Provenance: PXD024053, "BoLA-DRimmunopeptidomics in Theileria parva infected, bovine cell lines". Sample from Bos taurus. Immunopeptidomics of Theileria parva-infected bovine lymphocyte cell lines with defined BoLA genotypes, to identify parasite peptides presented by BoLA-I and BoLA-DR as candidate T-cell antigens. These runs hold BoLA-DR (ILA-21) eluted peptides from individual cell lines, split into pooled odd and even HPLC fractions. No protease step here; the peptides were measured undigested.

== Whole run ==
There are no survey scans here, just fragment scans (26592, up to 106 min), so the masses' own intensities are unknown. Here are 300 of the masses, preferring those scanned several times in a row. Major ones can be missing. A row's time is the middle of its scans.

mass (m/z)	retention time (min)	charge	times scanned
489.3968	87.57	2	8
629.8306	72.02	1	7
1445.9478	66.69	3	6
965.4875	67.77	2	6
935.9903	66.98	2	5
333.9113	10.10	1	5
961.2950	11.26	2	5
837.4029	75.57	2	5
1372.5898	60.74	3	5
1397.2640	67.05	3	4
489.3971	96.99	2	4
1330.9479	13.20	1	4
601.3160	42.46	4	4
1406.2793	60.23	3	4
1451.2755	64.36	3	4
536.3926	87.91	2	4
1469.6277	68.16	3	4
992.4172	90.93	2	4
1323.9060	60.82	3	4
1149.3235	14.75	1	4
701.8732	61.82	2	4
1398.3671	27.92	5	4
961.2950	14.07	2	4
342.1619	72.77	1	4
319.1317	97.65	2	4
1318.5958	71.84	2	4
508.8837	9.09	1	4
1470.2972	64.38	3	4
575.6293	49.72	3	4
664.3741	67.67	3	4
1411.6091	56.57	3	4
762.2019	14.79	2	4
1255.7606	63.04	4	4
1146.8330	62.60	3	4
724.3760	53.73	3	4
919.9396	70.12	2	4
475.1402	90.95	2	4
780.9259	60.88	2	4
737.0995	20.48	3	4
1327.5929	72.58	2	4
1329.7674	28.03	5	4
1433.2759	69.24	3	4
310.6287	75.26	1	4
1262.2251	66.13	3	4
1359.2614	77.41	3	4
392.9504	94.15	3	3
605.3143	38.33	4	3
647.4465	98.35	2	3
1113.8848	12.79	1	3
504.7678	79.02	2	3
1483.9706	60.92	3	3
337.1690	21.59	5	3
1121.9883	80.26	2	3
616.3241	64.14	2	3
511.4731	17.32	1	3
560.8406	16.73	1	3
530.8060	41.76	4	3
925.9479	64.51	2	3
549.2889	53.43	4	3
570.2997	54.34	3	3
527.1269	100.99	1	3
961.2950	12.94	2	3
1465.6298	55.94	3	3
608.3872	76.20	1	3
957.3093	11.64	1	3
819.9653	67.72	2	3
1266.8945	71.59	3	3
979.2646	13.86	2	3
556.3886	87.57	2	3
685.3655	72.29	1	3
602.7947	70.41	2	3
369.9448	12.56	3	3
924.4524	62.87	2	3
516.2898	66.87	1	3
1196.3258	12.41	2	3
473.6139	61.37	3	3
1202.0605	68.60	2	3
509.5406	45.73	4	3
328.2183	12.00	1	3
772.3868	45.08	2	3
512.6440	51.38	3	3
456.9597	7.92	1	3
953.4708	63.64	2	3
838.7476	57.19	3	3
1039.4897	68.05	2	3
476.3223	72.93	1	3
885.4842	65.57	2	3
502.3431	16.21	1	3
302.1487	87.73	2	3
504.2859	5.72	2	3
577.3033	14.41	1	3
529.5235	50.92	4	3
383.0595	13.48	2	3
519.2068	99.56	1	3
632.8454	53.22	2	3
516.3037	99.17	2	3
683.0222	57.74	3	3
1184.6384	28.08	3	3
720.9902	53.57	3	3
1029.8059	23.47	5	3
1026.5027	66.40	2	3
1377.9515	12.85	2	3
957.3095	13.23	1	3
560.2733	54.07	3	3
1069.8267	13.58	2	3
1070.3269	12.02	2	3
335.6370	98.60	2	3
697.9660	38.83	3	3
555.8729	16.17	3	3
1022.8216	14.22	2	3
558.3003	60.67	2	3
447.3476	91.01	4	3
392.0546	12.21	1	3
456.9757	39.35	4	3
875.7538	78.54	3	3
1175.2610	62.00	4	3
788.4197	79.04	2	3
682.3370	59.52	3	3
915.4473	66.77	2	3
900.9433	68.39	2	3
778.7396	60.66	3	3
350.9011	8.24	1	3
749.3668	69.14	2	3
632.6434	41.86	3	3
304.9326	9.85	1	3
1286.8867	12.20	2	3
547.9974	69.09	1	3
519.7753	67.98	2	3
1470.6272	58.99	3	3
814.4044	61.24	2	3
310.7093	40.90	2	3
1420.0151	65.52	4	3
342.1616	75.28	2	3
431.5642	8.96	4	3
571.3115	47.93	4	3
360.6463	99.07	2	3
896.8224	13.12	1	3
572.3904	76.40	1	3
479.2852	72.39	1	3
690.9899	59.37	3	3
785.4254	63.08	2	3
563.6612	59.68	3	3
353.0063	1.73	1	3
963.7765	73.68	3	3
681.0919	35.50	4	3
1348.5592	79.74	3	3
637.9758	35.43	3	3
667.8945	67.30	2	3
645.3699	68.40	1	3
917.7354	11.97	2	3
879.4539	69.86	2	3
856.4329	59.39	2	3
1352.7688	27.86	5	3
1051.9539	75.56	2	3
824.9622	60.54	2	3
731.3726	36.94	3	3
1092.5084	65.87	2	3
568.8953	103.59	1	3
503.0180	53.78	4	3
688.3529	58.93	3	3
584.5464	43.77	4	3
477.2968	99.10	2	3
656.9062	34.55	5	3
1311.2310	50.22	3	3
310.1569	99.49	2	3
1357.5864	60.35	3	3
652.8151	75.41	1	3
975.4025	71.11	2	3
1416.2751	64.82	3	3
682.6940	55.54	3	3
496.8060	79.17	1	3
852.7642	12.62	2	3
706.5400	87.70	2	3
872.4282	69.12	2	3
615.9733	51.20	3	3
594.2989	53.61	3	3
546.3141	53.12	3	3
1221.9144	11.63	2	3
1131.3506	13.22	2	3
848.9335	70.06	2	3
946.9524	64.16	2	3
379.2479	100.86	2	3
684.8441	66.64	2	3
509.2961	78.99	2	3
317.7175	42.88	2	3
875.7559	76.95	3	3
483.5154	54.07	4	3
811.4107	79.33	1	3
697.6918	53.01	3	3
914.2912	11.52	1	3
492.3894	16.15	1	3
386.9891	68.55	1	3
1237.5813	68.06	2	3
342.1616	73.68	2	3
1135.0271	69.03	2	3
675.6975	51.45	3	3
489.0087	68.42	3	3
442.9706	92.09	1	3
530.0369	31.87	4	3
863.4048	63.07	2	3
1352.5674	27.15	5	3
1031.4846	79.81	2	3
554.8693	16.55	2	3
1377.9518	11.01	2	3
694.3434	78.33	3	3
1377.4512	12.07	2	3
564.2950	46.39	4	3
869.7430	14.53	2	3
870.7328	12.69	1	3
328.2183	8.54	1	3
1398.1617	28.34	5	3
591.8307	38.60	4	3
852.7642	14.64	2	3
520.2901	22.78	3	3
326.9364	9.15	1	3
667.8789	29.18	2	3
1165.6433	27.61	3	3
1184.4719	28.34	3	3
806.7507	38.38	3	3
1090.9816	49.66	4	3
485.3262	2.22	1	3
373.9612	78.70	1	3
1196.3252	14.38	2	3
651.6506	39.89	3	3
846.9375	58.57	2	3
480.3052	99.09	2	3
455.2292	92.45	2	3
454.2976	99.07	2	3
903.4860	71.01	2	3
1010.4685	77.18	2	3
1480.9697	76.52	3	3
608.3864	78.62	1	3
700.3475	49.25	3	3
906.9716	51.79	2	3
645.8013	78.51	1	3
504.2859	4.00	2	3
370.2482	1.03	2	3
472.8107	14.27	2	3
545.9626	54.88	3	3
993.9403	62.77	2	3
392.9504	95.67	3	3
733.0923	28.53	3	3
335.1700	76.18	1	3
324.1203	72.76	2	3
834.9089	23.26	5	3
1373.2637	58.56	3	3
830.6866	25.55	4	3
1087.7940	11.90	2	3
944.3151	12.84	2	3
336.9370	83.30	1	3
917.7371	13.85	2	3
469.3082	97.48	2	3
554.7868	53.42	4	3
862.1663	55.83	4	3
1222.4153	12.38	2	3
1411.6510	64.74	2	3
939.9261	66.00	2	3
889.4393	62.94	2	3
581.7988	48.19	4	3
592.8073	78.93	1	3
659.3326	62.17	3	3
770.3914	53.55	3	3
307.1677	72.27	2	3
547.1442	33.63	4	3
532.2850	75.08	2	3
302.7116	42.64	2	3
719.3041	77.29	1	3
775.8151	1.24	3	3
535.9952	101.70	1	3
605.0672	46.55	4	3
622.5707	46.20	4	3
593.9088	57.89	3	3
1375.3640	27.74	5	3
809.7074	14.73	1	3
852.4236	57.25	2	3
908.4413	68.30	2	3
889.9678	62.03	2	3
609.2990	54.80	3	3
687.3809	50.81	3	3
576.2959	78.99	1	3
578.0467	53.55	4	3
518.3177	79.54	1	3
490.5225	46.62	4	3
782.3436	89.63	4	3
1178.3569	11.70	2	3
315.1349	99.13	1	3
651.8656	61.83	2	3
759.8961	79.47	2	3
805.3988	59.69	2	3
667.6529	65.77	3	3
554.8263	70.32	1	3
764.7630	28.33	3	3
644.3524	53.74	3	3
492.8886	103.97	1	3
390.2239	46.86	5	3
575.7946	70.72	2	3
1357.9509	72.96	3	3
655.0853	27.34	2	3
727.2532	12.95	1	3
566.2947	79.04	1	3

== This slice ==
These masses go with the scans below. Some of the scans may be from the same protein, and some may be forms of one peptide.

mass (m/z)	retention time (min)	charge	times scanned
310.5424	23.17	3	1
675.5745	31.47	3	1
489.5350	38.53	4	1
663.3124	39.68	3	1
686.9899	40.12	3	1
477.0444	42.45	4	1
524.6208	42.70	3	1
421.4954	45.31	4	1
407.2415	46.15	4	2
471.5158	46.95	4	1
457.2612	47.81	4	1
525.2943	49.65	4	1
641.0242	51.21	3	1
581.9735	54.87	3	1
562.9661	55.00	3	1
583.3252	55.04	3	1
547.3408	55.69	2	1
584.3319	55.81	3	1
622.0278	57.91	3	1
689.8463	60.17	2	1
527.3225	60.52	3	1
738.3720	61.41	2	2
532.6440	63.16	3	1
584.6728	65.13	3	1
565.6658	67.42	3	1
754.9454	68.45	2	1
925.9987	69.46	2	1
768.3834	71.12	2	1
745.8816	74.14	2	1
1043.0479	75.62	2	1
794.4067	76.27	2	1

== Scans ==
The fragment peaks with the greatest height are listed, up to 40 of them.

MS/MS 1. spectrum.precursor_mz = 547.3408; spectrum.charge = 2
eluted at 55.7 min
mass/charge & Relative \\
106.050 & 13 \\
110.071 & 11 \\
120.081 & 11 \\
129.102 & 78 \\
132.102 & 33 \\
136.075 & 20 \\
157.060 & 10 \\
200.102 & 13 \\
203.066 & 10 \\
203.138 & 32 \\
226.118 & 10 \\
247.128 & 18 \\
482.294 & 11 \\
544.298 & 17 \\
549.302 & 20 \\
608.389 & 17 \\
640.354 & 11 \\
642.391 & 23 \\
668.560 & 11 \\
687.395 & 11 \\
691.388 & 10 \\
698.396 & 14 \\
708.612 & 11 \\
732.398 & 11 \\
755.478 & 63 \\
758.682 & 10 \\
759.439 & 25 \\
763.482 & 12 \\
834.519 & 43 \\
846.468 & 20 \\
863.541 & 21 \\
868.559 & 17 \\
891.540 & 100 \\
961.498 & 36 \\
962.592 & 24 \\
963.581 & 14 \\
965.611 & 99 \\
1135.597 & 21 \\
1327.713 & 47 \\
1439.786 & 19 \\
Ions assigned:
132.102	y1 +L
203.138	y2 +A
642.391	y6
755.478	y7 +L
868.559	y8 +L
965.611	y9 +P
226.118	b3 +AGP
608.389	b6 +LLR
891.540	b9 +PSV
863.541	a9
Match: AGPLLRPSVAL, 0.99

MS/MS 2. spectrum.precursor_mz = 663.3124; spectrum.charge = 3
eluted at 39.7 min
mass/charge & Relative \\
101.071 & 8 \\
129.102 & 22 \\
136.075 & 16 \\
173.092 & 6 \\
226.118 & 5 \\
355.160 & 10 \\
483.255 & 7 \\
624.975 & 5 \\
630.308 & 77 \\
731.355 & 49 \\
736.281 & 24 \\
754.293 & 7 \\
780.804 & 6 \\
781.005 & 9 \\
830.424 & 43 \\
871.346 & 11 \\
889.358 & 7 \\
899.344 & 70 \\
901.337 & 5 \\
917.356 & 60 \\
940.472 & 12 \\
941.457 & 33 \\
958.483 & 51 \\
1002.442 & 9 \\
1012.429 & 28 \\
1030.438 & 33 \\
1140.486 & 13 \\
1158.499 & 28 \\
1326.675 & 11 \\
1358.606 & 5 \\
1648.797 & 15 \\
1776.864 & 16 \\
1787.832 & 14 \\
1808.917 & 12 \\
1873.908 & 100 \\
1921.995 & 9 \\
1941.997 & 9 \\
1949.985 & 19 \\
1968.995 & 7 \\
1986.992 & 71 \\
Ions assigned:
630.308	y5
731.355	y6 +T
830.424	y7 +V
958.483	y8 +Q
1787.832	y16
754.293	b8
917.356	b9 +Y
1030.438	b10 +I
1158.499	b11 +Q
1358.606	b13 +VT
940.472	y8-H2O
941.457	y8-NH3
736.281	b8-H2O
899.344	b9-H2O
1012.429	b10-H2O
1140.486	b11-H2O
173.092	a2
889.358	a9
1002.442	a10
226.118	internal PQ
355.160	internal PQE
483.255	internal PQEK
101.071	immonium Q
136.075	immonium Y
Match: EAGGGHMNYIQVTPQEKE, 0.90

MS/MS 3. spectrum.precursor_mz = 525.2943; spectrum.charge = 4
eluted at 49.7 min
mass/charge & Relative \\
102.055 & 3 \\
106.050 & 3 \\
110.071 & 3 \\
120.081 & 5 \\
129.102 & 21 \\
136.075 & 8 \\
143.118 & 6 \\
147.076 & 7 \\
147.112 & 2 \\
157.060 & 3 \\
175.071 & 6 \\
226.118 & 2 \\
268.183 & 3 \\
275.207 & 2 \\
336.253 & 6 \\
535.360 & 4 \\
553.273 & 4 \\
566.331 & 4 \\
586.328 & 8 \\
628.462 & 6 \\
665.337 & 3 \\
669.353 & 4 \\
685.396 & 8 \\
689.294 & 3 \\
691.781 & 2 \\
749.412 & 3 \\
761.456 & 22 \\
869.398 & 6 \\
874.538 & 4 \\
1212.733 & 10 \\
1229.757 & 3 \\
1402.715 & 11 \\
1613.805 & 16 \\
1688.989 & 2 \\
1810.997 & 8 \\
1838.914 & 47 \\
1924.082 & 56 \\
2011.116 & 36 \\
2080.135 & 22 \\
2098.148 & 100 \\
Ions assigned:
147.112	y1 +K
275.207	y2 +K
535.360	y4 +FI
268.183	y4++
761.456	y6 +PE
874.538	y7 +L
1229.757	y10 +QKV
1810.997	y15
1924.082	y16 +L
2011.116	y17 +S
175.071	b2 +SS
869.398	b8
669.353	b12++
129.102	y1-H2O
1212.733	y10-NH3
157.060	b2-H2O
147.076	a2
2098.148	parent
102.055	immonium E
110.071	immonium H
120.081	immonium F
Match: SSLDHLTDQKVLPEFIKK, 0.99

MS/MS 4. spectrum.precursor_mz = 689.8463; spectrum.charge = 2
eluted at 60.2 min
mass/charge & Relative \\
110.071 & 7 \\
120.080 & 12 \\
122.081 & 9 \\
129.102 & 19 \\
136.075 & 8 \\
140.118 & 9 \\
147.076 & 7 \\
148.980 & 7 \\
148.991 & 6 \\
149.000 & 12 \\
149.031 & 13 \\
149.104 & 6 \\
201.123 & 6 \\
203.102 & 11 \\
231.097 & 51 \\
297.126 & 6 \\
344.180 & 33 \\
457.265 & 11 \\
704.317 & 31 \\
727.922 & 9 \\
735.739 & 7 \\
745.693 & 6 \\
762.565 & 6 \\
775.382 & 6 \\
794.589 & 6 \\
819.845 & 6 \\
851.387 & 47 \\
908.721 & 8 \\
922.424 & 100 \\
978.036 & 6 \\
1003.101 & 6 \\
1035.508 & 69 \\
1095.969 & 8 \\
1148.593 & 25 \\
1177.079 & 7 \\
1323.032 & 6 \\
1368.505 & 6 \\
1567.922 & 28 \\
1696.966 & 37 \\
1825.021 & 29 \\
Ions assigned:
704.317	y6
851.387	y7 +F
922.424	y8 +A
1035.508	y9 +I
1148.593	y10 +I
231.097	b2 +TE
344.180	b3 +I
457.265	b4 +I
203.102	a2
120.080	immonium F
Match: TEIIAFGDRIDE, 0.90

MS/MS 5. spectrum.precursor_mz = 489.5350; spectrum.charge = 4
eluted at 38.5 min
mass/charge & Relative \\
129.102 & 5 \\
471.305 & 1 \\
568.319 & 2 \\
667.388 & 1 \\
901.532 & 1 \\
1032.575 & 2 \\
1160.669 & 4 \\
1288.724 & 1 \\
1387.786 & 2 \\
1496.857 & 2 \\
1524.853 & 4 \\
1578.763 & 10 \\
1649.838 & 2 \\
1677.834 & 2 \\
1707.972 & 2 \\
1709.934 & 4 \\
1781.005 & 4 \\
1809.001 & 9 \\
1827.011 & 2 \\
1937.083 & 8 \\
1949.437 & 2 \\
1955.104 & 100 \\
Ions assigned:
568.319	y5
667.388	y6 +V
901.532	b7
1032.575	b8 +M
1160.669	b9 +K
1288.724	b10 +Q
1387.786	b11 +V
1524.853	b12 +H
1709.934	b14 +QG
1809.001	b15 +V
129.102	y1-H2O
1781.005	y15-H2O
1496.857	a12
1955.104	parent
Match: RRSLIQFMKQVHQGVK, 0.99

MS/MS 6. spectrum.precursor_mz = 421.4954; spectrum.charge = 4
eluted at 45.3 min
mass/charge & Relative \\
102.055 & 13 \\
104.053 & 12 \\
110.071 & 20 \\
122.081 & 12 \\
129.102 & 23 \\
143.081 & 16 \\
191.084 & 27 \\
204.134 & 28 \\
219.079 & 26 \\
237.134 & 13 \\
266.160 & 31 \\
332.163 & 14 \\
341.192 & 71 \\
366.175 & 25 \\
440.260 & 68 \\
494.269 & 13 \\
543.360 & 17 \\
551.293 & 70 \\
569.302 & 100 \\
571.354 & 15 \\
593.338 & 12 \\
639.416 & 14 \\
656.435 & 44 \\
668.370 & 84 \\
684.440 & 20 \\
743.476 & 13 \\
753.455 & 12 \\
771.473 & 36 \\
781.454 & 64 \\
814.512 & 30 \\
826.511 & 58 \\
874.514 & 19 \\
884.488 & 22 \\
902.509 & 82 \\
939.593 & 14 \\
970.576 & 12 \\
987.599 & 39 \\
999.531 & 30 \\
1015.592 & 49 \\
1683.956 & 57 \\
Ions assigned:
204.134	y2 +KG
341.192	y3 +H
440.260	y4 +V
569.302	y5 +E
668.370	y6 +V
781.454	y7 +L
999.531	y9 +SM
571.354	b5
684.440	b6 +L
771.473	b7 +S
902.509	b8 +M
1015.592	b9 +L
551.293	y5-H2O
753.455	b7-H2O
543.360	a5
743.476	a7
874.514	a8
987.599	a9
191.084	internal SM-CO
219.079	internal SM
237.134	internal VH
266.160	internal HK
332.163	internal LSM
366.175	internal EVH
494.269	internal EVHK
102.055	immonium E
104.053	immonium M
110.071	immonium H
Match: NKKSLLSMLVEVHKG, 0.95 / KNKSLLSMLVEVHKG, 0.05

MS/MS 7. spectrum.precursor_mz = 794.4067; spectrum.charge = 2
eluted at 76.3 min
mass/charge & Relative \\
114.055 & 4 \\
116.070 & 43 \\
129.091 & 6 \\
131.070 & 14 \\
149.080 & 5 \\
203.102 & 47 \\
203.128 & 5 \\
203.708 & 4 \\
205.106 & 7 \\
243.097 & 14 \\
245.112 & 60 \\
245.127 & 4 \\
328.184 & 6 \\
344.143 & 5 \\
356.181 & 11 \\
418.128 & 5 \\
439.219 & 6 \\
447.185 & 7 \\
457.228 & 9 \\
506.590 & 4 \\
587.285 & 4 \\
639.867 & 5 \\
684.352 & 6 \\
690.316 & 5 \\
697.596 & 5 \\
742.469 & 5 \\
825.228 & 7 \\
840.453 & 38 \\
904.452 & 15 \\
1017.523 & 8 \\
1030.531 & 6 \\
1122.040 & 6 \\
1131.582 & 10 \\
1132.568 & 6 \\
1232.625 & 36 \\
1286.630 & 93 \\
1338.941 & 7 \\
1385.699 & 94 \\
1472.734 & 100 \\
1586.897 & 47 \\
Ions assigned:
116.070	y1 +P
203.102	y2 +S
904.452	y8
1017.523	y9 +I
1131.582	y10 +N
1232.625	y11 +T
114.055	b1 +(ac)-A
243.097	b2 +E
356.181	b3 +I
457.228	b4 +T
684.352	b6 +NI
840.453	b7 +R
1286.630	b11
1385.699	b12 +V
1472.734	b13 +S
439.219	b4-H2O
328.184	a3
447.185	internal PSFD
Match: (ac)-AEITNIRPSFDVSP, 0.99

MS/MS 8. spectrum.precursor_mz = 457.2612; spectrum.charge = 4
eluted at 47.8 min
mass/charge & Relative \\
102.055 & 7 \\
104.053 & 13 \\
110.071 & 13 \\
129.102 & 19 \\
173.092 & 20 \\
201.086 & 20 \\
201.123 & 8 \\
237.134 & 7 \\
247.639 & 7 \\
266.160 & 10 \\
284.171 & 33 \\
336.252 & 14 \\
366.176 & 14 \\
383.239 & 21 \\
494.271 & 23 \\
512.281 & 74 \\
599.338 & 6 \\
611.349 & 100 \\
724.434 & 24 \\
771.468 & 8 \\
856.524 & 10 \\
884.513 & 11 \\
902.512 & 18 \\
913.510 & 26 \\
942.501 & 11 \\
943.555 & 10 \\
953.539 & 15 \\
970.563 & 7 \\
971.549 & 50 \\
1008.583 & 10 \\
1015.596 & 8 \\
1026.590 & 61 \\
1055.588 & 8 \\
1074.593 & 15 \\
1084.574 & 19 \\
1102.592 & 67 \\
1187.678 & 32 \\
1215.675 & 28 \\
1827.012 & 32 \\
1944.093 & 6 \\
Ions assigned:
284.171	y2 +HK
383.239	y3 +V
512.281	y4 +E
611.349	y5 +V
724.434	y6 +L
942.501	y8 +SM
1055.588	y9 +L
201.086	b2 +AE
884.513	b8
971.549	b9 +S
1102.592	b10 +M
1215.675	b11 +L
129.102	y1-H2O
266.160	y2-H2O
494.271	y4-H2O
247.639	y4-H2O++
953.539	b9-H2O
1084.574	b10-H2O
599.338	b11-H2O++
173.092	a2
856.524	a8
943.555	a9
1074.593	a10
1187.678	a11
913.510	parent++
201.123	internal SL
237.134	internal VH
366.176	internal EVH
102.055	immonium E
104.053	immonium M
110.071	immonium H
Match: AENKKSLLSMLVEVHK, 0.99

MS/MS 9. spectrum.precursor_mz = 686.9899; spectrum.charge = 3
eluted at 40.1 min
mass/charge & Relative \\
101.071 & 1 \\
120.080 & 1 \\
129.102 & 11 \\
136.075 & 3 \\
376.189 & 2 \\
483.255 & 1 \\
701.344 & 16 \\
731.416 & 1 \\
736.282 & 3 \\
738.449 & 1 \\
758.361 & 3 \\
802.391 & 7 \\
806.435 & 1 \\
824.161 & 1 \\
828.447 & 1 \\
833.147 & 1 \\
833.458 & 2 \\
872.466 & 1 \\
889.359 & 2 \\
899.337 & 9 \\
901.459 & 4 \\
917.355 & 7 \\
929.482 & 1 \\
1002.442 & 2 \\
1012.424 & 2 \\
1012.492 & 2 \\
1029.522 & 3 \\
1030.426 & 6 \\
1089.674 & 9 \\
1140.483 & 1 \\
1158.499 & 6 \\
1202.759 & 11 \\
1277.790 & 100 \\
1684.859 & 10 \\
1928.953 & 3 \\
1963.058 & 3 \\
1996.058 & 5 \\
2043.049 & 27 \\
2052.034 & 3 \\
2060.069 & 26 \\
Relative to scan 2, this peptide measures about 71.03 Da heavier. The peaks in common include scan 2's b9, b10 and b11. Moved by the same mass: that scan's y5 to 701.344 (y6 here), y6 to 802.391 (y7 here), y7 to 901.459 (y8 here), y8 to 1029.522 (y9 here).
Ions assigned:
701.344	y6
802.391	y7 +T
901.459	y8 +V
1029.522	y9 +Q
917.355	b9
1030.426	b10 +I
1158.499	b11 +Q
1012.492	y9-NH3
736.282	b8-H2O
899.337	b9-H2O
1012.424	b10-H2O
1140.483	b11-H2O
889.359	a9
1002.442	a10
483.255	internal PQEK
101.071	immonium Q
136.075	immonium Y
Match: EAGGGHMNYIQVTPQEKEA, 0.90

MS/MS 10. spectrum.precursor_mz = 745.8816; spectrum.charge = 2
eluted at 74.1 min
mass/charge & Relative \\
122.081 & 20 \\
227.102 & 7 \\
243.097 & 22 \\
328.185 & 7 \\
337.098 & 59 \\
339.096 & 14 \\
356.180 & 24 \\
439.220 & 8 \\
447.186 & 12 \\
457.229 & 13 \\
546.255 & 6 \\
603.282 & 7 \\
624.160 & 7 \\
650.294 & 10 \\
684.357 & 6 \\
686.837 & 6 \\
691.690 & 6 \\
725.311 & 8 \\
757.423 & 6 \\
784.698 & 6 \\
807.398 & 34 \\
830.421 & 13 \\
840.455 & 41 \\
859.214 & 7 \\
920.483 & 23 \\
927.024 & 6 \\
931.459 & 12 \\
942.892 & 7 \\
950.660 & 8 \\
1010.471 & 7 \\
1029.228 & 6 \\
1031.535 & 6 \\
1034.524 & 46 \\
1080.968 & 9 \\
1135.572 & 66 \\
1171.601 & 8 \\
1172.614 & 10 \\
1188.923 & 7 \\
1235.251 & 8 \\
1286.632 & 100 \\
Compared with scan 7, this peptide measures about 97.05 Da lighter. The peaks in common include scan 7's b2, b3, b4, b6, b7 and b11. Shifted by that mass: that scan's y8 to 807.398 (y7 here), y9 to 920.483 (y8 here), y10 to 1034.524 (y9 here), y11 to 1135.572 (y10 here).
Ions assigned:
807.398	y7
920.483	y8 +I
1034.524	y9 +N
1135.572	y10 +T
243.097	b2 +(ac)-AE
356.180	b3 +I
457.229	b4 +T
684.357	b6 +NI
840.455	b7 +R
1171.601	b10 +PSF
1286.632	b11 +D
439.220	b4-H2O
328.185	a3
447.186	internal PSFD
546.255	internal PSFDV
1172.614	b10 iso1
Match: (ac)-AEITNIRPSFDVS, 0.99

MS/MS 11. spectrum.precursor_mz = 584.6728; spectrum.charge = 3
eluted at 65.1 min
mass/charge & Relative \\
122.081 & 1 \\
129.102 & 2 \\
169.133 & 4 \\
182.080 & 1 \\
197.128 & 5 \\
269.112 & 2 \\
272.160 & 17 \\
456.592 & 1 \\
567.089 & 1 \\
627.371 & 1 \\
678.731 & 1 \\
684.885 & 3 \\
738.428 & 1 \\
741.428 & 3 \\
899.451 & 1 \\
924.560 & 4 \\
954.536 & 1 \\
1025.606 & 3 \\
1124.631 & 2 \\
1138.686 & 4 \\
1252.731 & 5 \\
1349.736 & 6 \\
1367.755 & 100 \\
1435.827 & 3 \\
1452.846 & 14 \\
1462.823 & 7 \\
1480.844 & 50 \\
Ions assigned:
272.160	y3 +PVG
924.560	b8
1025.606	b9 +T
1138.686	b10 +I
1252.731	b11 +N
1367.755	b12 +D
1480.844	b13 +L
1462.823	b13-H2O
1452.846	a13
169.133	internal PV-CO
197.128	internal PV
Match: DKGILRQITINDLPVG, 0.45 / DKGILRQITLNDLPVG, 0.45

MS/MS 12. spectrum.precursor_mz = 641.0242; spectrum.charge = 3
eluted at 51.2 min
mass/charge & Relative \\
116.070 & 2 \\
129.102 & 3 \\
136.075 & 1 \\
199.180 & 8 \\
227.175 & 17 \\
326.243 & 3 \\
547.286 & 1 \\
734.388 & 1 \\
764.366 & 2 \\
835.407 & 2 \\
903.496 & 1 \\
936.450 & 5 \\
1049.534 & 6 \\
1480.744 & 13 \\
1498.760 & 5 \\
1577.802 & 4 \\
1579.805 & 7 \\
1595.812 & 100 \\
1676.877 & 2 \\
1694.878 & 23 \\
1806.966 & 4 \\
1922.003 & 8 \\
Ions assigned:
116.070	y1 +P
764.366	y7
835.407	y8 +A
936.450	y9 +T
1049.534	y10 +I
1498.760	y14
1595.812	y15 +P
1694.878	y16 +V
227.175	b2 +LL
326.243	b3 +V
903.496	b17++
1480.744	y14-H2O
1577.802	y15-H2O
1676.877	y16-H2O
199.180	a2
547.286	internal PGTYK
136.075	immonium Y
Match: LLVPGTYKITASARGYNP, 0.90

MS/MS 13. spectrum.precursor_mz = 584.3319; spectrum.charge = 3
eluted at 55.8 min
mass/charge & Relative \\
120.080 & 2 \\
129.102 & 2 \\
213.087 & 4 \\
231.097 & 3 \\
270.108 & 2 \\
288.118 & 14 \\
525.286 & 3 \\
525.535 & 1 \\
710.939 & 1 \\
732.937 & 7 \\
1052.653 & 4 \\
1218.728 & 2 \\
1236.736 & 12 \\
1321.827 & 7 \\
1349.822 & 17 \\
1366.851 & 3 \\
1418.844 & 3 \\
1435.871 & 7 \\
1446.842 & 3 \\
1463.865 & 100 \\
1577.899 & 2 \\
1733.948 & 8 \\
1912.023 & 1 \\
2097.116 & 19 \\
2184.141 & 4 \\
Ions assigned:
288.118	y3 +PDG
1052.653	b9
1236.736	b11 +PS
1349.822	b12 +L
1463.865	b13 +N
270.108	y3-H2O
1218.728	b11-H2O
1446.842	b13-NH3
1321.827	a12
1435.871	a13
213.087	internal PD
Match: VDRTRIVIVPSLNPDG, 0.90

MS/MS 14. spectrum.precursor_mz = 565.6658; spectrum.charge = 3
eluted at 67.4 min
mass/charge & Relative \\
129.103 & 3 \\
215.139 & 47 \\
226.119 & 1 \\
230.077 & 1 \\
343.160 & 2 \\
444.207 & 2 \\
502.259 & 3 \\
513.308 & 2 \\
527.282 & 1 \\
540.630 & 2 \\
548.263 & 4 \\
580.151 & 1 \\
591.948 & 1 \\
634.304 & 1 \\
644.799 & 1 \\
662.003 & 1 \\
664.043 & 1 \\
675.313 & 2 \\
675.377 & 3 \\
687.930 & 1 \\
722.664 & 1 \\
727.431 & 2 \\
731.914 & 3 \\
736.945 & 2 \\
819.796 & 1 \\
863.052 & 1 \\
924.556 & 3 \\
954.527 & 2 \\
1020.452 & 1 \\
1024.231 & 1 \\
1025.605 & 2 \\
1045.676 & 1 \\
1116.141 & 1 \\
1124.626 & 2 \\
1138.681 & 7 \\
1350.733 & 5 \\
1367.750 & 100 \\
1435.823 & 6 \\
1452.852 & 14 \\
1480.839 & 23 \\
Ions assigned:
215.139	y2 +PV
924.556	b8
1025.605	b9 +T
513.308	b9++
1138.681	b10 +I
1367.750	b12 +ND
1480.839	b13 +L
226.119	b2-H2O
1350.733	b12-NH3
675.377	b12-H2O++
731.914	b13-H2O++
1452.852	a13
230.077	internal ND
343.160	internal IND
444.207	internal TIND
Match: DKGILRQITINDLPV, 0.45 / DKGILRQITLNDLPV, 0.45

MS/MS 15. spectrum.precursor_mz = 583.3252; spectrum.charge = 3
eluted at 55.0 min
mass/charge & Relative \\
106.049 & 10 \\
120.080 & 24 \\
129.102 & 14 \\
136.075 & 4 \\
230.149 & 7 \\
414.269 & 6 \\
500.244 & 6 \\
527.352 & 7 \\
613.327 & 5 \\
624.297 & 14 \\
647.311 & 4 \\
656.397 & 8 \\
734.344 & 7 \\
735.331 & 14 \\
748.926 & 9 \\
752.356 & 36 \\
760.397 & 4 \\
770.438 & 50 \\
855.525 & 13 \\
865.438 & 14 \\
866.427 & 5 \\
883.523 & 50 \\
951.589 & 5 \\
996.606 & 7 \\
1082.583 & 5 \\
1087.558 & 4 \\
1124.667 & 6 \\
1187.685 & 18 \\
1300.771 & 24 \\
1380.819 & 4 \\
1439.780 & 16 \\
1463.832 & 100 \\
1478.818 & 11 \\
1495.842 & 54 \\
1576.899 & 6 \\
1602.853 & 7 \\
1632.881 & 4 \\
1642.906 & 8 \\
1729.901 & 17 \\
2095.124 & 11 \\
Ions assigned:
106.049	y1 +S
624.297	y5
752.356	y6 +Q
865.438	y7 +I
230.149	b2 +TK
414.269	b4 +AI
527.352	b5 +I
656.397	b6 +E
770.438	b7 +N
883.523	b8 +L
996.606	b9 +I
1124.667	b10 +Q
1380.819	b12 +KQ
1495.842	b13 +D
1642.906	b14 +F
734.344	y6-H2O
735.331	y6-NH3
1478.818	b13-NH3
855.525	a8
500.244	internal QKQD
120.080	immonium F
Match: TKAIIENLIQKQDFS, 0.98
Likely also present: DGIYIINLKRTWEK/3 at m/z 583.66, with y9 1187.685, y10 1300.771, y11 1463.832, b13 1602.853

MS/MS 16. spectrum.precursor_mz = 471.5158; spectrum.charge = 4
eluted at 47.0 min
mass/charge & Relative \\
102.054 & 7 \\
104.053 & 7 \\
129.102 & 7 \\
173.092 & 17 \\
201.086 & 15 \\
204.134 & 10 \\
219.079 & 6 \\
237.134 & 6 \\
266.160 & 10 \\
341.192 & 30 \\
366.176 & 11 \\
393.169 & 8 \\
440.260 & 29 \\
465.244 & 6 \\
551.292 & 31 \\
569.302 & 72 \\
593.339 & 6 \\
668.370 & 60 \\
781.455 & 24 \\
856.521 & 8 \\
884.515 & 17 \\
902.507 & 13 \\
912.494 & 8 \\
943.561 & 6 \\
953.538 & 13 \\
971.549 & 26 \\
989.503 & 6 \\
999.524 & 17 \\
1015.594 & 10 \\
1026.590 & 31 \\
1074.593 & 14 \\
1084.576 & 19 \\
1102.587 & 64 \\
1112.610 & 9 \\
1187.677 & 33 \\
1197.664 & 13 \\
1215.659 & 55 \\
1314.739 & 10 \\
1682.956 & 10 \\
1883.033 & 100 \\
Relative to scan 8, the neutral mass is about 57.02 Da heavier. Recurring here: scan 8's b2, b8, b9 and b10. Shifted by that mass: that scan's y2 to 341.192 (y3 here), y3 to 440.260 (y4 here), y4 to 569.302 (y5 here), y5 to 668.370 (y6 here), y6 to 781.455 (y7 here).
Ions assigned:
204.134	y2 +KG
341.192	y3 +H
440.260	y4 +V
569.302	y5 +E
668.370	y6 +V
781.455	y7 +L
912.494	y8 +M
999.524	y9 +S
1112.610	y10 +L
1682.956	y15
201.086	b2 +AE
884.515	b8
971.549	b9 +S
1102.587	b10 +M
1314.739	b12 +LV
551.292	y5-H2O
953.538	b9-H2O
1084.576	b10-H2O
1197.664	b11-H2O
173.092	a2
856.521	a8
1074.593	a10
1883.033	parent
219.079	internal SM
237.134	internal VH
266.160	internal HK
366.176	internal EVH
465.244	internal VEVH
102.054	immonium E
104.053	immonium M
Match: AENKKSLLSMLVEVHKG, 0.99

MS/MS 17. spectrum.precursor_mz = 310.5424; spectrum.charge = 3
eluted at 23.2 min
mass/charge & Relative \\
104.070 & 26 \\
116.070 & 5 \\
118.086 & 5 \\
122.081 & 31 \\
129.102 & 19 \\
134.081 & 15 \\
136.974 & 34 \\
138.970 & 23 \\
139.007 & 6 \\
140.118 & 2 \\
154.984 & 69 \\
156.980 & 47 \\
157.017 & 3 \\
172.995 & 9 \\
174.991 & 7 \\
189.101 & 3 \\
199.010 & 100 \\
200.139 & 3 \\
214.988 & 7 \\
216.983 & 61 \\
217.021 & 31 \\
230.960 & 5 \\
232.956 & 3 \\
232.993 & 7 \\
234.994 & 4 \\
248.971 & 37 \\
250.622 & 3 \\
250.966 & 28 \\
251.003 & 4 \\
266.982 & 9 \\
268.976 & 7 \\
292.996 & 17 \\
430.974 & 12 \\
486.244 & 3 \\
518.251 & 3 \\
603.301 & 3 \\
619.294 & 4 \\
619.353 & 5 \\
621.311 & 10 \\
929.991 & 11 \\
Ions assigned: nothing assigned
Match: none found

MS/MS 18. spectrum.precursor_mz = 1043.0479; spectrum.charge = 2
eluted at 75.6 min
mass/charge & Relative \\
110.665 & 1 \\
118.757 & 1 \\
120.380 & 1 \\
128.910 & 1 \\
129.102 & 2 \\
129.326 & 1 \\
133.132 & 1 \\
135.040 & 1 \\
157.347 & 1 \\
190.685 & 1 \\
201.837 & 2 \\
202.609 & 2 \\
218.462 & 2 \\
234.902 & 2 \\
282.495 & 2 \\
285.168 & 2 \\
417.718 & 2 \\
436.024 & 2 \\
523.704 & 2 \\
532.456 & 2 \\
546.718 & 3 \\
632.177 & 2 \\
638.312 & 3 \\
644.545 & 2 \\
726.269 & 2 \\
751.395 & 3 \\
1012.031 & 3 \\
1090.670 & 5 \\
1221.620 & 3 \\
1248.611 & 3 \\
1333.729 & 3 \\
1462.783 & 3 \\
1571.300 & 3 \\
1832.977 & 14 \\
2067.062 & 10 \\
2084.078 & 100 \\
Compared with scan 15, the neutral mass is about 337.13 Da heavier. Moved by the same mass: that scan's b4 to 751.395 (b7 here), b9 to 1333.729 (b12 here), b13 to 1832.977 (b16 here).
Ions assigned:
638.312	b6
751.395	b7 +I
1333.729	b12
1832.977	b16
Match: (pyro)-QPETKAIIENLIQKQDFS, 0.90

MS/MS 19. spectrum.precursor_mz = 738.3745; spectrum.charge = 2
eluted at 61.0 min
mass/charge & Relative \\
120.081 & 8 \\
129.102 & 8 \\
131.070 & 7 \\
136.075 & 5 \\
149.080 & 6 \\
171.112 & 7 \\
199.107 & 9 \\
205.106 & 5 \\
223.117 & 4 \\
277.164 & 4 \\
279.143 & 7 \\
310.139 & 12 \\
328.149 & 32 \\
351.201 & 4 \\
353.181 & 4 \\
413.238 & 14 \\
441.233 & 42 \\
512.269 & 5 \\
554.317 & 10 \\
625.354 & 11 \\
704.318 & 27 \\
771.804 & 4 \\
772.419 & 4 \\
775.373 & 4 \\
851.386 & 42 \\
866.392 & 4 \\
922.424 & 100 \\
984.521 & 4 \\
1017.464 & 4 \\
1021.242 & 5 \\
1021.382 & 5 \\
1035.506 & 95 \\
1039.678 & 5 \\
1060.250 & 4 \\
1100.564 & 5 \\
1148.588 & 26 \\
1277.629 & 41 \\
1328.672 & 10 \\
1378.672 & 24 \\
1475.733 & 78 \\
Against scan 4, the neutral mass is about 97.06 Da heavier. The peaks in common include scan 4's y6, y7, y8, y9 and y10. Moved by the same mass: scan 4's b2 to 328.149 (b3 here), b3 to 441.233 (b4 here), b4 to 554.317 (b5 here).
Ions assigned:
704.318	y6
851.386	y7 +F
922.424	y8 +A
1035.506	y9 +I
1148.588	y10 +I
1277.629	y11 +E
1378.672	y12 +T
199.107	b2 +PT
328.149	b3 +E
441.233	b4 +I
554.317	b5 +I
625.354	b6 +A
772.419	b7 +F
1100.564	b10 +GDR
1328.672	b12 +ID
310.139	b3-H2O
171.112	a2
413.238	a4
1475.733	parent
120.081	immonium F
Match: PTEIIAFGDRIDE, 0.99

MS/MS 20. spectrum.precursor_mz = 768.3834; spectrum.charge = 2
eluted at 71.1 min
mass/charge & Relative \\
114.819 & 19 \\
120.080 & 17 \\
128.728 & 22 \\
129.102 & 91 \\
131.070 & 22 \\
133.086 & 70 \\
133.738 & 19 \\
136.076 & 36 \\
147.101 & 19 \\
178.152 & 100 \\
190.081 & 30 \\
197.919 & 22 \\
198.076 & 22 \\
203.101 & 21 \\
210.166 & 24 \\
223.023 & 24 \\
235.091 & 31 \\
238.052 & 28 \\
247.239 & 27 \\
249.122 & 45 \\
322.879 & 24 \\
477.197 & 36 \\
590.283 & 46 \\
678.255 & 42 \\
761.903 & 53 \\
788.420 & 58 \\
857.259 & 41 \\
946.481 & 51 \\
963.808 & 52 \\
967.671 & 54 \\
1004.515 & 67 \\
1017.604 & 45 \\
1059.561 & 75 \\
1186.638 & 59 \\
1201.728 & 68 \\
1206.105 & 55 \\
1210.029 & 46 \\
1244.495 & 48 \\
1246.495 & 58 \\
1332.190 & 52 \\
Ions assigned:
190.081	y2 +NG
477.197	b4
590.283	b5 +L
946.481	b8 +IKD
1059.561	b9 +L
249.122	a2
120.080	immonium F
Match: EFEALIKDLSAENG, 0.90

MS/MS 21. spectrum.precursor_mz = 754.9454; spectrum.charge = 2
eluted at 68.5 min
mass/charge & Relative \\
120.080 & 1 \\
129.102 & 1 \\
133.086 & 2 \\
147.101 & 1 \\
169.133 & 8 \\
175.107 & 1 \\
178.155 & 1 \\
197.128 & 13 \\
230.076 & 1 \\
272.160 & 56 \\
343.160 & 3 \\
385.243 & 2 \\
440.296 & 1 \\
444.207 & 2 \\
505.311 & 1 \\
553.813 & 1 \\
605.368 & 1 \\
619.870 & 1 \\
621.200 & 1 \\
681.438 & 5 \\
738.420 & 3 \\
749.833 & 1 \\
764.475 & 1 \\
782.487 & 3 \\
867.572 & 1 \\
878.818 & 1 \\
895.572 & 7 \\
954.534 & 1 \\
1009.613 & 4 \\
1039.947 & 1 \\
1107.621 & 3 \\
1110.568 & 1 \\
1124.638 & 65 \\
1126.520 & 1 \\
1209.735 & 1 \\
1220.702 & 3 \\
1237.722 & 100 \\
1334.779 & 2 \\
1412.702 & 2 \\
Ions assigned:
175.107	y2 +VG
272.160	y3 +P
385.243	y4 +L
440.296	b4
681.438	b6 +QI
782.487	b7 +T
895.572	b8 +I
1009.613	b9 +N
505.311	b9++
1124.638	b10 +D
1237.722	b11 +L
1334.779	b12 +P
764.475	b7-H2O
1107.621	b10-NH3
553.813	b10-H2O++
1220.702	b11-NH3
867.572	a8
1209.735	a11
169.133	internal PV-CO
197.128	internal PV
230.076	internal ND
343.160	internal IND
444.207	internal TIND
Match: GILRQITINDLPVG, 0.50 / GILRQITLNDLPVG, 0.50

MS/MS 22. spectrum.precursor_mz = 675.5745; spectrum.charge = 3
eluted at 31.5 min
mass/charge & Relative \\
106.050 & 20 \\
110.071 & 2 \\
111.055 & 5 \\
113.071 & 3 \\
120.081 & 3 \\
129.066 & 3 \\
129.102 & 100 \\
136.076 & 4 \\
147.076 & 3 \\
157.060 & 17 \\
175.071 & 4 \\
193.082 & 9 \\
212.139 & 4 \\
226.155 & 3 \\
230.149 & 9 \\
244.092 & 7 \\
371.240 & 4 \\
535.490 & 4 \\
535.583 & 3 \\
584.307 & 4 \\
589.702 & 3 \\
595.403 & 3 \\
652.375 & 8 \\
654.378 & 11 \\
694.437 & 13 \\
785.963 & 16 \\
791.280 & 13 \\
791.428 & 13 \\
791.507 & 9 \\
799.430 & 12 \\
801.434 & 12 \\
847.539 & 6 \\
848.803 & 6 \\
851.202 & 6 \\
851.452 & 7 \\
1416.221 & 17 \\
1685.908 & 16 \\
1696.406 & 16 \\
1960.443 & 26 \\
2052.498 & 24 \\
Ions assigned: nothing assigned
Match: not identified

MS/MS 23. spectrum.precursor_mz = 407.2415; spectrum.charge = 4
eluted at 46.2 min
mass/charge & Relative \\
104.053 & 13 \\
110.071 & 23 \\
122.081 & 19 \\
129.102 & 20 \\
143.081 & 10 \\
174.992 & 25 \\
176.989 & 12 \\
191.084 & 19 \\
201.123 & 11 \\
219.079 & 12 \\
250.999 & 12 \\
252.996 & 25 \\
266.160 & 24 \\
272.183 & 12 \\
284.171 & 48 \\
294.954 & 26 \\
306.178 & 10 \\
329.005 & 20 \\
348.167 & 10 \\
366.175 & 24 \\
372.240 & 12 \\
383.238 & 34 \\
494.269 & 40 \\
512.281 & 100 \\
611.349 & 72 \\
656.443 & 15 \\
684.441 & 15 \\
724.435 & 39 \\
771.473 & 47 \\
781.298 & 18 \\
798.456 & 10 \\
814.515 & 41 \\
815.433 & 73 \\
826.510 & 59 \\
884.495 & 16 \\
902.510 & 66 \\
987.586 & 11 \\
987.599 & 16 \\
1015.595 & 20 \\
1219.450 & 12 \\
Relative to scan 6, this peptide measures about 57.02 Da lighter. Recurring here: scan 6's b6, b7, b8 and b9. Moved by the same mass: scan 6's y3 to 284.171 (y2 here), y4 to 383.238 (y3 here), y5 to 512.281 (y4 here), y6 to 611.349 (y5 here), y7 to 724.435 (y6 here).
Ions assigned:
284.171	y2 +HK
383.238	y3 +V
512.281	y4 +E
611.349	y5 +V
306.178	y5++
724.435	y6 +L
684.441	b6
771.473	b7 +S
902.510	b8 +M
1015.595	b9 +L
129.102	y1-H2O
266.160	y2-H2O
494.269	y4-H2O
884.495	b8-H2O
656.443	a6
987.599	a9
191.084	internal SM-CO
201.123	internal SL
219.079	internal SM
348.167	internal EVH-H2O
366.175	internal EVH
104.053	immonium M
110.071	immonium H
Match: NKKSLLSMLVEVHK, 0.98

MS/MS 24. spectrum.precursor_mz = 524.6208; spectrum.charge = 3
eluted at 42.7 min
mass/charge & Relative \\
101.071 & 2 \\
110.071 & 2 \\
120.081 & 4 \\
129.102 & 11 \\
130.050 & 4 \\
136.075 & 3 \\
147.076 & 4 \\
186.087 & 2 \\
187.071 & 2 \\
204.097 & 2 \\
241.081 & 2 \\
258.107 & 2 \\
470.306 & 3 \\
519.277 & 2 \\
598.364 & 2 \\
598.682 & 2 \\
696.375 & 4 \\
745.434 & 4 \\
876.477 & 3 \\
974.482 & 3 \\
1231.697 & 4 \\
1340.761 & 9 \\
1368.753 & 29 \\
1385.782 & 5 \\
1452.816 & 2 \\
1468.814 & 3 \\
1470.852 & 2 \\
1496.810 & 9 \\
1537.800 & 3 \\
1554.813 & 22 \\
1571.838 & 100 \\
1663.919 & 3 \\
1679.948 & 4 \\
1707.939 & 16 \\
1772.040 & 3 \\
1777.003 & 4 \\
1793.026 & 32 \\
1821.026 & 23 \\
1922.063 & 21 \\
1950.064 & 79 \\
Ions assigned:
204.097	y2 +QG
696.375	y6
974.482	y8 +FM
470.306	b4
598.364	b5 +Q
745.434	b6 +F
876.477	b7 +M
1231.697	b10 +KQV
1368.753	b11 +H
1496.810	b12 +Q
186.087	y2-H2O
187.071	y2-NH3
1340.761	a11
1468.814	a12
1571.838	parent
101.071	immonium Q
110.071	immonium H
120.081	immonium F
Match: RSLIQFMKQVHQG, 0.99

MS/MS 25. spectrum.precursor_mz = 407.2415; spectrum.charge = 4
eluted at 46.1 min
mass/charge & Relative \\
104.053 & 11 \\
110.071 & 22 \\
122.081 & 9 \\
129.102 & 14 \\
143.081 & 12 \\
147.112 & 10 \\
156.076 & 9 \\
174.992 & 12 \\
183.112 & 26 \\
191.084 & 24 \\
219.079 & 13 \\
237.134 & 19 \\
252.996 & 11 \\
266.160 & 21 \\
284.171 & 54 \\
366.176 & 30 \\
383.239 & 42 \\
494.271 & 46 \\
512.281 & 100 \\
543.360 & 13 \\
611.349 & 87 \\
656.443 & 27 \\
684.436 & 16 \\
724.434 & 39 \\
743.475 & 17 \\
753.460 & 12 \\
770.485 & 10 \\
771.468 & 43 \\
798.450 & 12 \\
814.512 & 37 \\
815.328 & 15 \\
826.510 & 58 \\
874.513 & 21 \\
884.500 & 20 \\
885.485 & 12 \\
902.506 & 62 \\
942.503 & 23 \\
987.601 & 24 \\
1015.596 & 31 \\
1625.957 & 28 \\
The same precursor as scan 23 and at about the same time. The peaks in common include that scan's b7, b8, b9, y2, y3, y4, y5 and y6.
Ions assigned:
147.112	y1 +K
284.171	y2 +H
383.239	y3 +V
512.281	y4 +E
611.349	y5 +V
724.434	y6 +L
942.503	y8 +SM
684.436	b6
771.468	b7 +S
902.506	b8 +M
1015.596	b9 +L
129.102	y1-H2O
266.160	y2-H2O
494.271	y4-H2O
753.460	b7-H2O
884.500	b8-H2O
885.485	b8-NH3
656.443	a6
743.475	a7
874.513	a8
987.601	a9
191.084	internal SM-CO
219.079	internal SM
237.134	internal VH
366.176	internal EVH
104.053	immonium M
110.071	immonium H
Match: NKKSLLSMLVEVHK, 0.99

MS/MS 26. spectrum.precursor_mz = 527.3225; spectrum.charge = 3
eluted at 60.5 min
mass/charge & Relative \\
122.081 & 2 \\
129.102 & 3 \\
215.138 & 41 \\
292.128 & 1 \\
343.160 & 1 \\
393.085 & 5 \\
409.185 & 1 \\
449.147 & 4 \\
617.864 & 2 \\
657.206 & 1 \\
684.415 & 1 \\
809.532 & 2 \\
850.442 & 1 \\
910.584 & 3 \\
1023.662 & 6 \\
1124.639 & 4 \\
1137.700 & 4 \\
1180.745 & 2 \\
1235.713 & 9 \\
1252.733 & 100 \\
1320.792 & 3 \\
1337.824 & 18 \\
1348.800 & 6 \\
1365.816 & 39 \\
Ions assigned:
215.138	y2 +PV
809.532	b7
910.584	b8 +T
1023.662	b9 +I
1137.700	b10 +N
1252.733	b11 +D
1365.816	b12 +L
1235.713	b11-NH3
617.864	b11-H2O++
1348.800	b12-NH3
1337.824	a12
343.160	internal IND
Match: KGILRQITINDLPV, 0.45 / KGILRQITLNDLPV, 0.45

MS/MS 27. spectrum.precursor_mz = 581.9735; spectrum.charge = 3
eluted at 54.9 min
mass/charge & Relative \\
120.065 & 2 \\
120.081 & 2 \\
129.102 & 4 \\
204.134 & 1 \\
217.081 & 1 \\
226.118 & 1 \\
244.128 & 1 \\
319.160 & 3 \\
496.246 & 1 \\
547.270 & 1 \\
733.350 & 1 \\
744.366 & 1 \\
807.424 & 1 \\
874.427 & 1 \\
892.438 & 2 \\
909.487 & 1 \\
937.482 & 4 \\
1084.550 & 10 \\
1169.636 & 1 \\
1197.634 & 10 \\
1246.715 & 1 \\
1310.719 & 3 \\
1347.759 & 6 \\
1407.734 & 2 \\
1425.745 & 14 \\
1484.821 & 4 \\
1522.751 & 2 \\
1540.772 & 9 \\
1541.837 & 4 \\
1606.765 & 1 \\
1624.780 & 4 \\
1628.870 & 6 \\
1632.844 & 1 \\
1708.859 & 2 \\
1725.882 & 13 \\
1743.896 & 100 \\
Ions assigned:
204.134	y2 +KG
319.160	y3 +D
547.270	y5 +ID
807.424	y7 +FI
1246.715	y11
1347.759	y12 +T
1484.821	y13 +H
1541.837	y14 +G
1628.870	y15 +S
937.482	b9
1084.550	b10 +F
1197.634	b11 +I
1310.719	b12 +I
1425.745	b13 +D
1540.772	b14 +D
1407.734	b13-H2O
1522.751	b14-H2O
909.487	a9
1169.636	a11
1743.896	parent
120.081	immonium F
Match: DSGHTLRGLFIIDDKG, 0.99

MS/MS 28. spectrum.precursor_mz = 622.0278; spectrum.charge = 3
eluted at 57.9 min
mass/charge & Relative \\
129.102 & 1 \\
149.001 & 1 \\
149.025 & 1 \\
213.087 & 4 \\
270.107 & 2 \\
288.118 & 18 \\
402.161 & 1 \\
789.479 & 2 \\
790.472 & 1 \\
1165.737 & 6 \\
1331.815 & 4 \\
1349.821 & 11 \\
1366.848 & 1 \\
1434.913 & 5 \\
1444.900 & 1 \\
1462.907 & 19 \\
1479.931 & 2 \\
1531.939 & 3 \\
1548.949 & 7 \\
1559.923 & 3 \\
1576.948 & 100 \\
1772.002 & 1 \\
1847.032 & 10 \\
Against scan 13, this peptide measures about 113.09 Da heavier. The peaks in common include scan 13's y3. Moved by the same mass: that scan's b9 to 1165.737 (b10 here), b11 to 1349.821 (b12 here), b12 to 1462.907 (b13 here), b13 to 1576.948 (b14 here).
Ions assigned:
288.118	y3 +PDG
402.161	y4 +N
1165.737	b10
1349.821	b12 +PS
1462.907	b13 +L
1576.948	b14 +N
270.107	y3-H2O
1331.815	b12-H2O
1444.900	b13-H2O
1559.923	b14-NH3
1772.002	b16-NH3
1434.913	a13
1548.949	a14
213.087	internal PD
Match: LVDRTRIVIVPSLNPDG, 0.90

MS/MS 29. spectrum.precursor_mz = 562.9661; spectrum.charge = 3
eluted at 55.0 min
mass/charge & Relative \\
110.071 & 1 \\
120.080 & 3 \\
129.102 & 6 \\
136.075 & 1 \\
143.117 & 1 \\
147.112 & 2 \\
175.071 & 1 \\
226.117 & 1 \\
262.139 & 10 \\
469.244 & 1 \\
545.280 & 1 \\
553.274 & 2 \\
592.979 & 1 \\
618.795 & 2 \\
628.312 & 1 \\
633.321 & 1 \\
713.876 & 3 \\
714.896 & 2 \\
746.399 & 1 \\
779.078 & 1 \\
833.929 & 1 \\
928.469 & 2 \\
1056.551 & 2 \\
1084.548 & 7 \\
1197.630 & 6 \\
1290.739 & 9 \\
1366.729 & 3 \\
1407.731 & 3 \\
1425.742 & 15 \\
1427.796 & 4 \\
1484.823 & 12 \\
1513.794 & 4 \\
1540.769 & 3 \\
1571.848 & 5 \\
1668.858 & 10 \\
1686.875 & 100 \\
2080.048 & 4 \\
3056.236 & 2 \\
Against scan 27, the neutral mass is about 57.02 Da lighter. Recurring here: that scan's b10, b11, b13 and b14. Shifted by that mass: that scan's y2 to 147.112 (y1 here), y3 to 262.139 (y2 here), y12 to 1290.739 (y11 here), y13 to 1427.796 (y12 here), y14 to 1484.823 (y13 here).
Ions assigned:
147.112	y1 +K
262.139	y2 +D
1290.739	y11
1427.796	y12 +H
1484.823	y13 +G
1571.848	y14 +S
469.244	b9++
1084.548	b10 +F
1197.630	b11 +I
1425.742	b13 +ID
1540.769	b14 +D
129.102	y1-H2O
1407.731	b13-H2O
175.071	a2
1056.551	a10
1686.875	parent
110.071	immonium H
120.080	immonium F
Match: DSGHTLRGLFIIDDK, 0.99

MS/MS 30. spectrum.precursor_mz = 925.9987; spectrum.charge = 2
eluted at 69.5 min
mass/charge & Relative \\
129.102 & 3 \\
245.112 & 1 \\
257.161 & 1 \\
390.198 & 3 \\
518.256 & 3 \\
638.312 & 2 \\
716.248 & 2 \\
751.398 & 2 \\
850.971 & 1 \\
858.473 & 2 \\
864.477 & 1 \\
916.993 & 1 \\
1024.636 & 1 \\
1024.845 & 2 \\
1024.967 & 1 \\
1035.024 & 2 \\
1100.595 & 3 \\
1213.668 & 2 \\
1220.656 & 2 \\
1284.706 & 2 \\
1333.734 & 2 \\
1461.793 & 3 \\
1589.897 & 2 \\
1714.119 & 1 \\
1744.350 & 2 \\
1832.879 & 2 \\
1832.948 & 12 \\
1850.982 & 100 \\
Against scan 18, this peptide measures about 234.10 Da lighter. Recurring here: that scan's b6, b7 and b12.
Ions assigned:
390.198	y3 +KQD
518.256	y4 +Q
858.473	y7 +NLI
1100.595	y9 +IE
1213.668	y10 +I
1284.706	y11 +A
638.312	b6
751.398	b7 +I
864.477	b8 +I
1220.656	b11 +ENL
1333.734	b12 +I
1461.793	b13 +Q
1589.897	b14 +K
850.971	b15-NH3++
916.993	parent-H2O++
1850.982	parent
Match: (pyro)-QPETKAIIENLIQKQD, 0.99

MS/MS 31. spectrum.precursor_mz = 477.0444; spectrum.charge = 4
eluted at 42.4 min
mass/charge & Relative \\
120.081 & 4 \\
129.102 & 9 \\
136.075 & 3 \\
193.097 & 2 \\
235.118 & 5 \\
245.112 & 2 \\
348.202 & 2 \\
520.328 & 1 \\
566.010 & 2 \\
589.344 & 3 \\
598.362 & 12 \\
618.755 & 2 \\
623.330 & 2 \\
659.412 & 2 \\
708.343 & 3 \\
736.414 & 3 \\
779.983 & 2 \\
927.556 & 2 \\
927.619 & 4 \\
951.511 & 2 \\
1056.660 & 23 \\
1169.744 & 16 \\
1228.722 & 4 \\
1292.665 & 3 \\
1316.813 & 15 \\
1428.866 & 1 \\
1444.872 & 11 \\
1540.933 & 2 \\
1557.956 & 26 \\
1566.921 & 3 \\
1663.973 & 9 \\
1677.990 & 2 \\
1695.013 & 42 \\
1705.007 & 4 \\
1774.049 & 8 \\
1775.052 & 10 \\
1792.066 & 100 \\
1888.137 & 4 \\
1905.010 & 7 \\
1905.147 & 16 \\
Ions assigned:
927.619	y7
1056.660	y8 +E
1169.744	y9 +L
1316.813	y10 +F
1444.872	y11 +Q
1557.956	y12 +L
1695.013	y13 +H
1792.066	y14 +P
348.202	b3 +LPH
589.344	b5 +LQ
736.414	b6 +F
129.102	y1-H2O
1540.933	y12-NH3
1677.990	y13-NH3
1774.049	y14-H2O
1775.052	y14-NH3
1905.147	parent
235.118	internal PH
623.330	internal PHLQF
120.081	immonium F
Match: LPHLQFLELKRNRIK, 0.99

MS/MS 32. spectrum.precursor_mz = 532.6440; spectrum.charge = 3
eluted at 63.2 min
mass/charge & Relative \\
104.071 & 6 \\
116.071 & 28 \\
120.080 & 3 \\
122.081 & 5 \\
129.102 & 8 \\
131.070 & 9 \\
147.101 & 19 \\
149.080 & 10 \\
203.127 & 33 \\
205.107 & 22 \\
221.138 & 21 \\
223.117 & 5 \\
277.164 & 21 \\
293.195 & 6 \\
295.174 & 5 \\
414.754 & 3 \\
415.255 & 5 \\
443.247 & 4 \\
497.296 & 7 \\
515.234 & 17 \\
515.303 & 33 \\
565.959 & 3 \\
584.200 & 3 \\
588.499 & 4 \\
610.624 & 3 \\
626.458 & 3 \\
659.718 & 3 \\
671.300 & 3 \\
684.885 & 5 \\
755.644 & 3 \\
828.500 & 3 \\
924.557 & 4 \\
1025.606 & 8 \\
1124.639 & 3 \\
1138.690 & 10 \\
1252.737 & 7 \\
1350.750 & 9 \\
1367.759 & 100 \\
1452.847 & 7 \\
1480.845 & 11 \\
Ions assigned:
116.071	y1 +P
924.557	b8
1025.606	b9 +T
1138.690	b10 +I
1252.737	b11 +N
1367.759	b12 +D
1480.845	b13 +L
1452.847	a13
Match: DKGILRQITINDLP, 0.45 / DKGILRQITLNDLP, 0.45

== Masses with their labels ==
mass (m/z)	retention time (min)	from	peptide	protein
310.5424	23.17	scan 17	not assigned	-
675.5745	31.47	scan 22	not assigned	-
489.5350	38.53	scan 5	RRSLIQFMKQVHQGVK	CPD
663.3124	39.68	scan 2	EAGGGHMNYIQVTPQEKE	RAD23B
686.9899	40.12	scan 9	EAGGGHMNYIQVTPQEKEA	RAD23B
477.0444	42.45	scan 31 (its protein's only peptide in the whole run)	LPHLQFLELKRNRIK	LRIG2 (rests on one peptide)
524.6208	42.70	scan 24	RSLIQFMKQVHQG	CPD
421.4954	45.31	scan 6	NKKSLLSMLVEVHKG	CPD
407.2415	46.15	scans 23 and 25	NKKSLLSMLVEVHK	CPD
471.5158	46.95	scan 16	AENKKSLLSMLVEVHKG	CPD
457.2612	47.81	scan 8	AENKKSLLSMLVEVHK	CPD
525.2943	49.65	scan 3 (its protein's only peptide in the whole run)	SSLDHLTDQKVLPEFIKK	RFTN1 (rests on one peptide)
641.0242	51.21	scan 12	LLVPGTYKITASARGYNP	CPD
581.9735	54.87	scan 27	DSGHTLRGLFIIDDKG	PRDX4
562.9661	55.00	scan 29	DSGHTLRGLFIIDDK	PRDX4
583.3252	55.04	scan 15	TKAIIENLIQKQDFS	CPD
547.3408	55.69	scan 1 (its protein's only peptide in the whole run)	AGPLLRPSVAL	HCFC1 (rests on one peptide)
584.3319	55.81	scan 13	VDRTRIVIVPSLNPDG	CPD
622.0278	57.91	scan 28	LVDRTRIVIVPSLNPDG	CPD
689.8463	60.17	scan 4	TEIIAFGDRIDE	PRDX4
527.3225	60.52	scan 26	KGILRQITINDLPV (I or L uncertain)	PRDX4 (or a close relative)
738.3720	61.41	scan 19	PTEIIAFGDRIDE	PRDX4
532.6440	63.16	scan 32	DKGILRQITINDLP (I or L uncertain)	PRDX4 (or a close relative)
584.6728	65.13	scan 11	DKGILRQITINDLPVG (I or L uncertain)	PRDX4 (or a close relative)
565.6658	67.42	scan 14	DKGILRQITINDLPV (I or L uncertain)	PRDX4 (or a close relative)
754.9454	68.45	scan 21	GILRQITINDLPVG (I or L uncertain)	PRDX4 (or a close relative)
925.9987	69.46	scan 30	(pyro)-QPETKAIIENLIQKQD	CPD
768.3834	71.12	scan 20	EFEALIKDLSAENG	CPD
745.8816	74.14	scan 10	(ac)-AEITNIRPSFDVS	SYT11
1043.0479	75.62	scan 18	(pyro)-QPETKAIIENLIQKQDFS	CPD
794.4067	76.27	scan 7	(ac)-AEITNIRPSFDVSP	SYT11

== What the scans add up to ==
- Scans 2 and 9: 2 peptides of UV excision repair protein RAD23 homolog B (RAD23B, Q29RK4). These scans cover residues 350-368 of its 408 residues.
- Scans 4, 11, 14, 19, 21, 26, 27, 29 and 32: 9 peptides of Peroxiredoxin-4 (PRDX4, Q9BGI2). These scans cover residues 128-140 and 197-225 of its 274 residues. 5 of the peptides could also come from a close relative.
- Scans 5, 6, 8, 12, 13, 15, 16, 18, 20, 23, 24, 25, 28 and 30: 13 peptides of Carboxypeptidase D (CPD, E1BLR9). These scans cover residues 781-796, 833-850, 900-913, 1021-1037, 1070-1087 and 1195-1211 of its 1377 residues.
- Scans 7 and 10: 2 peptides of SYT11 protein (SYT11, A6H7H8). These scans cover residues 2-15 of its 431 residues.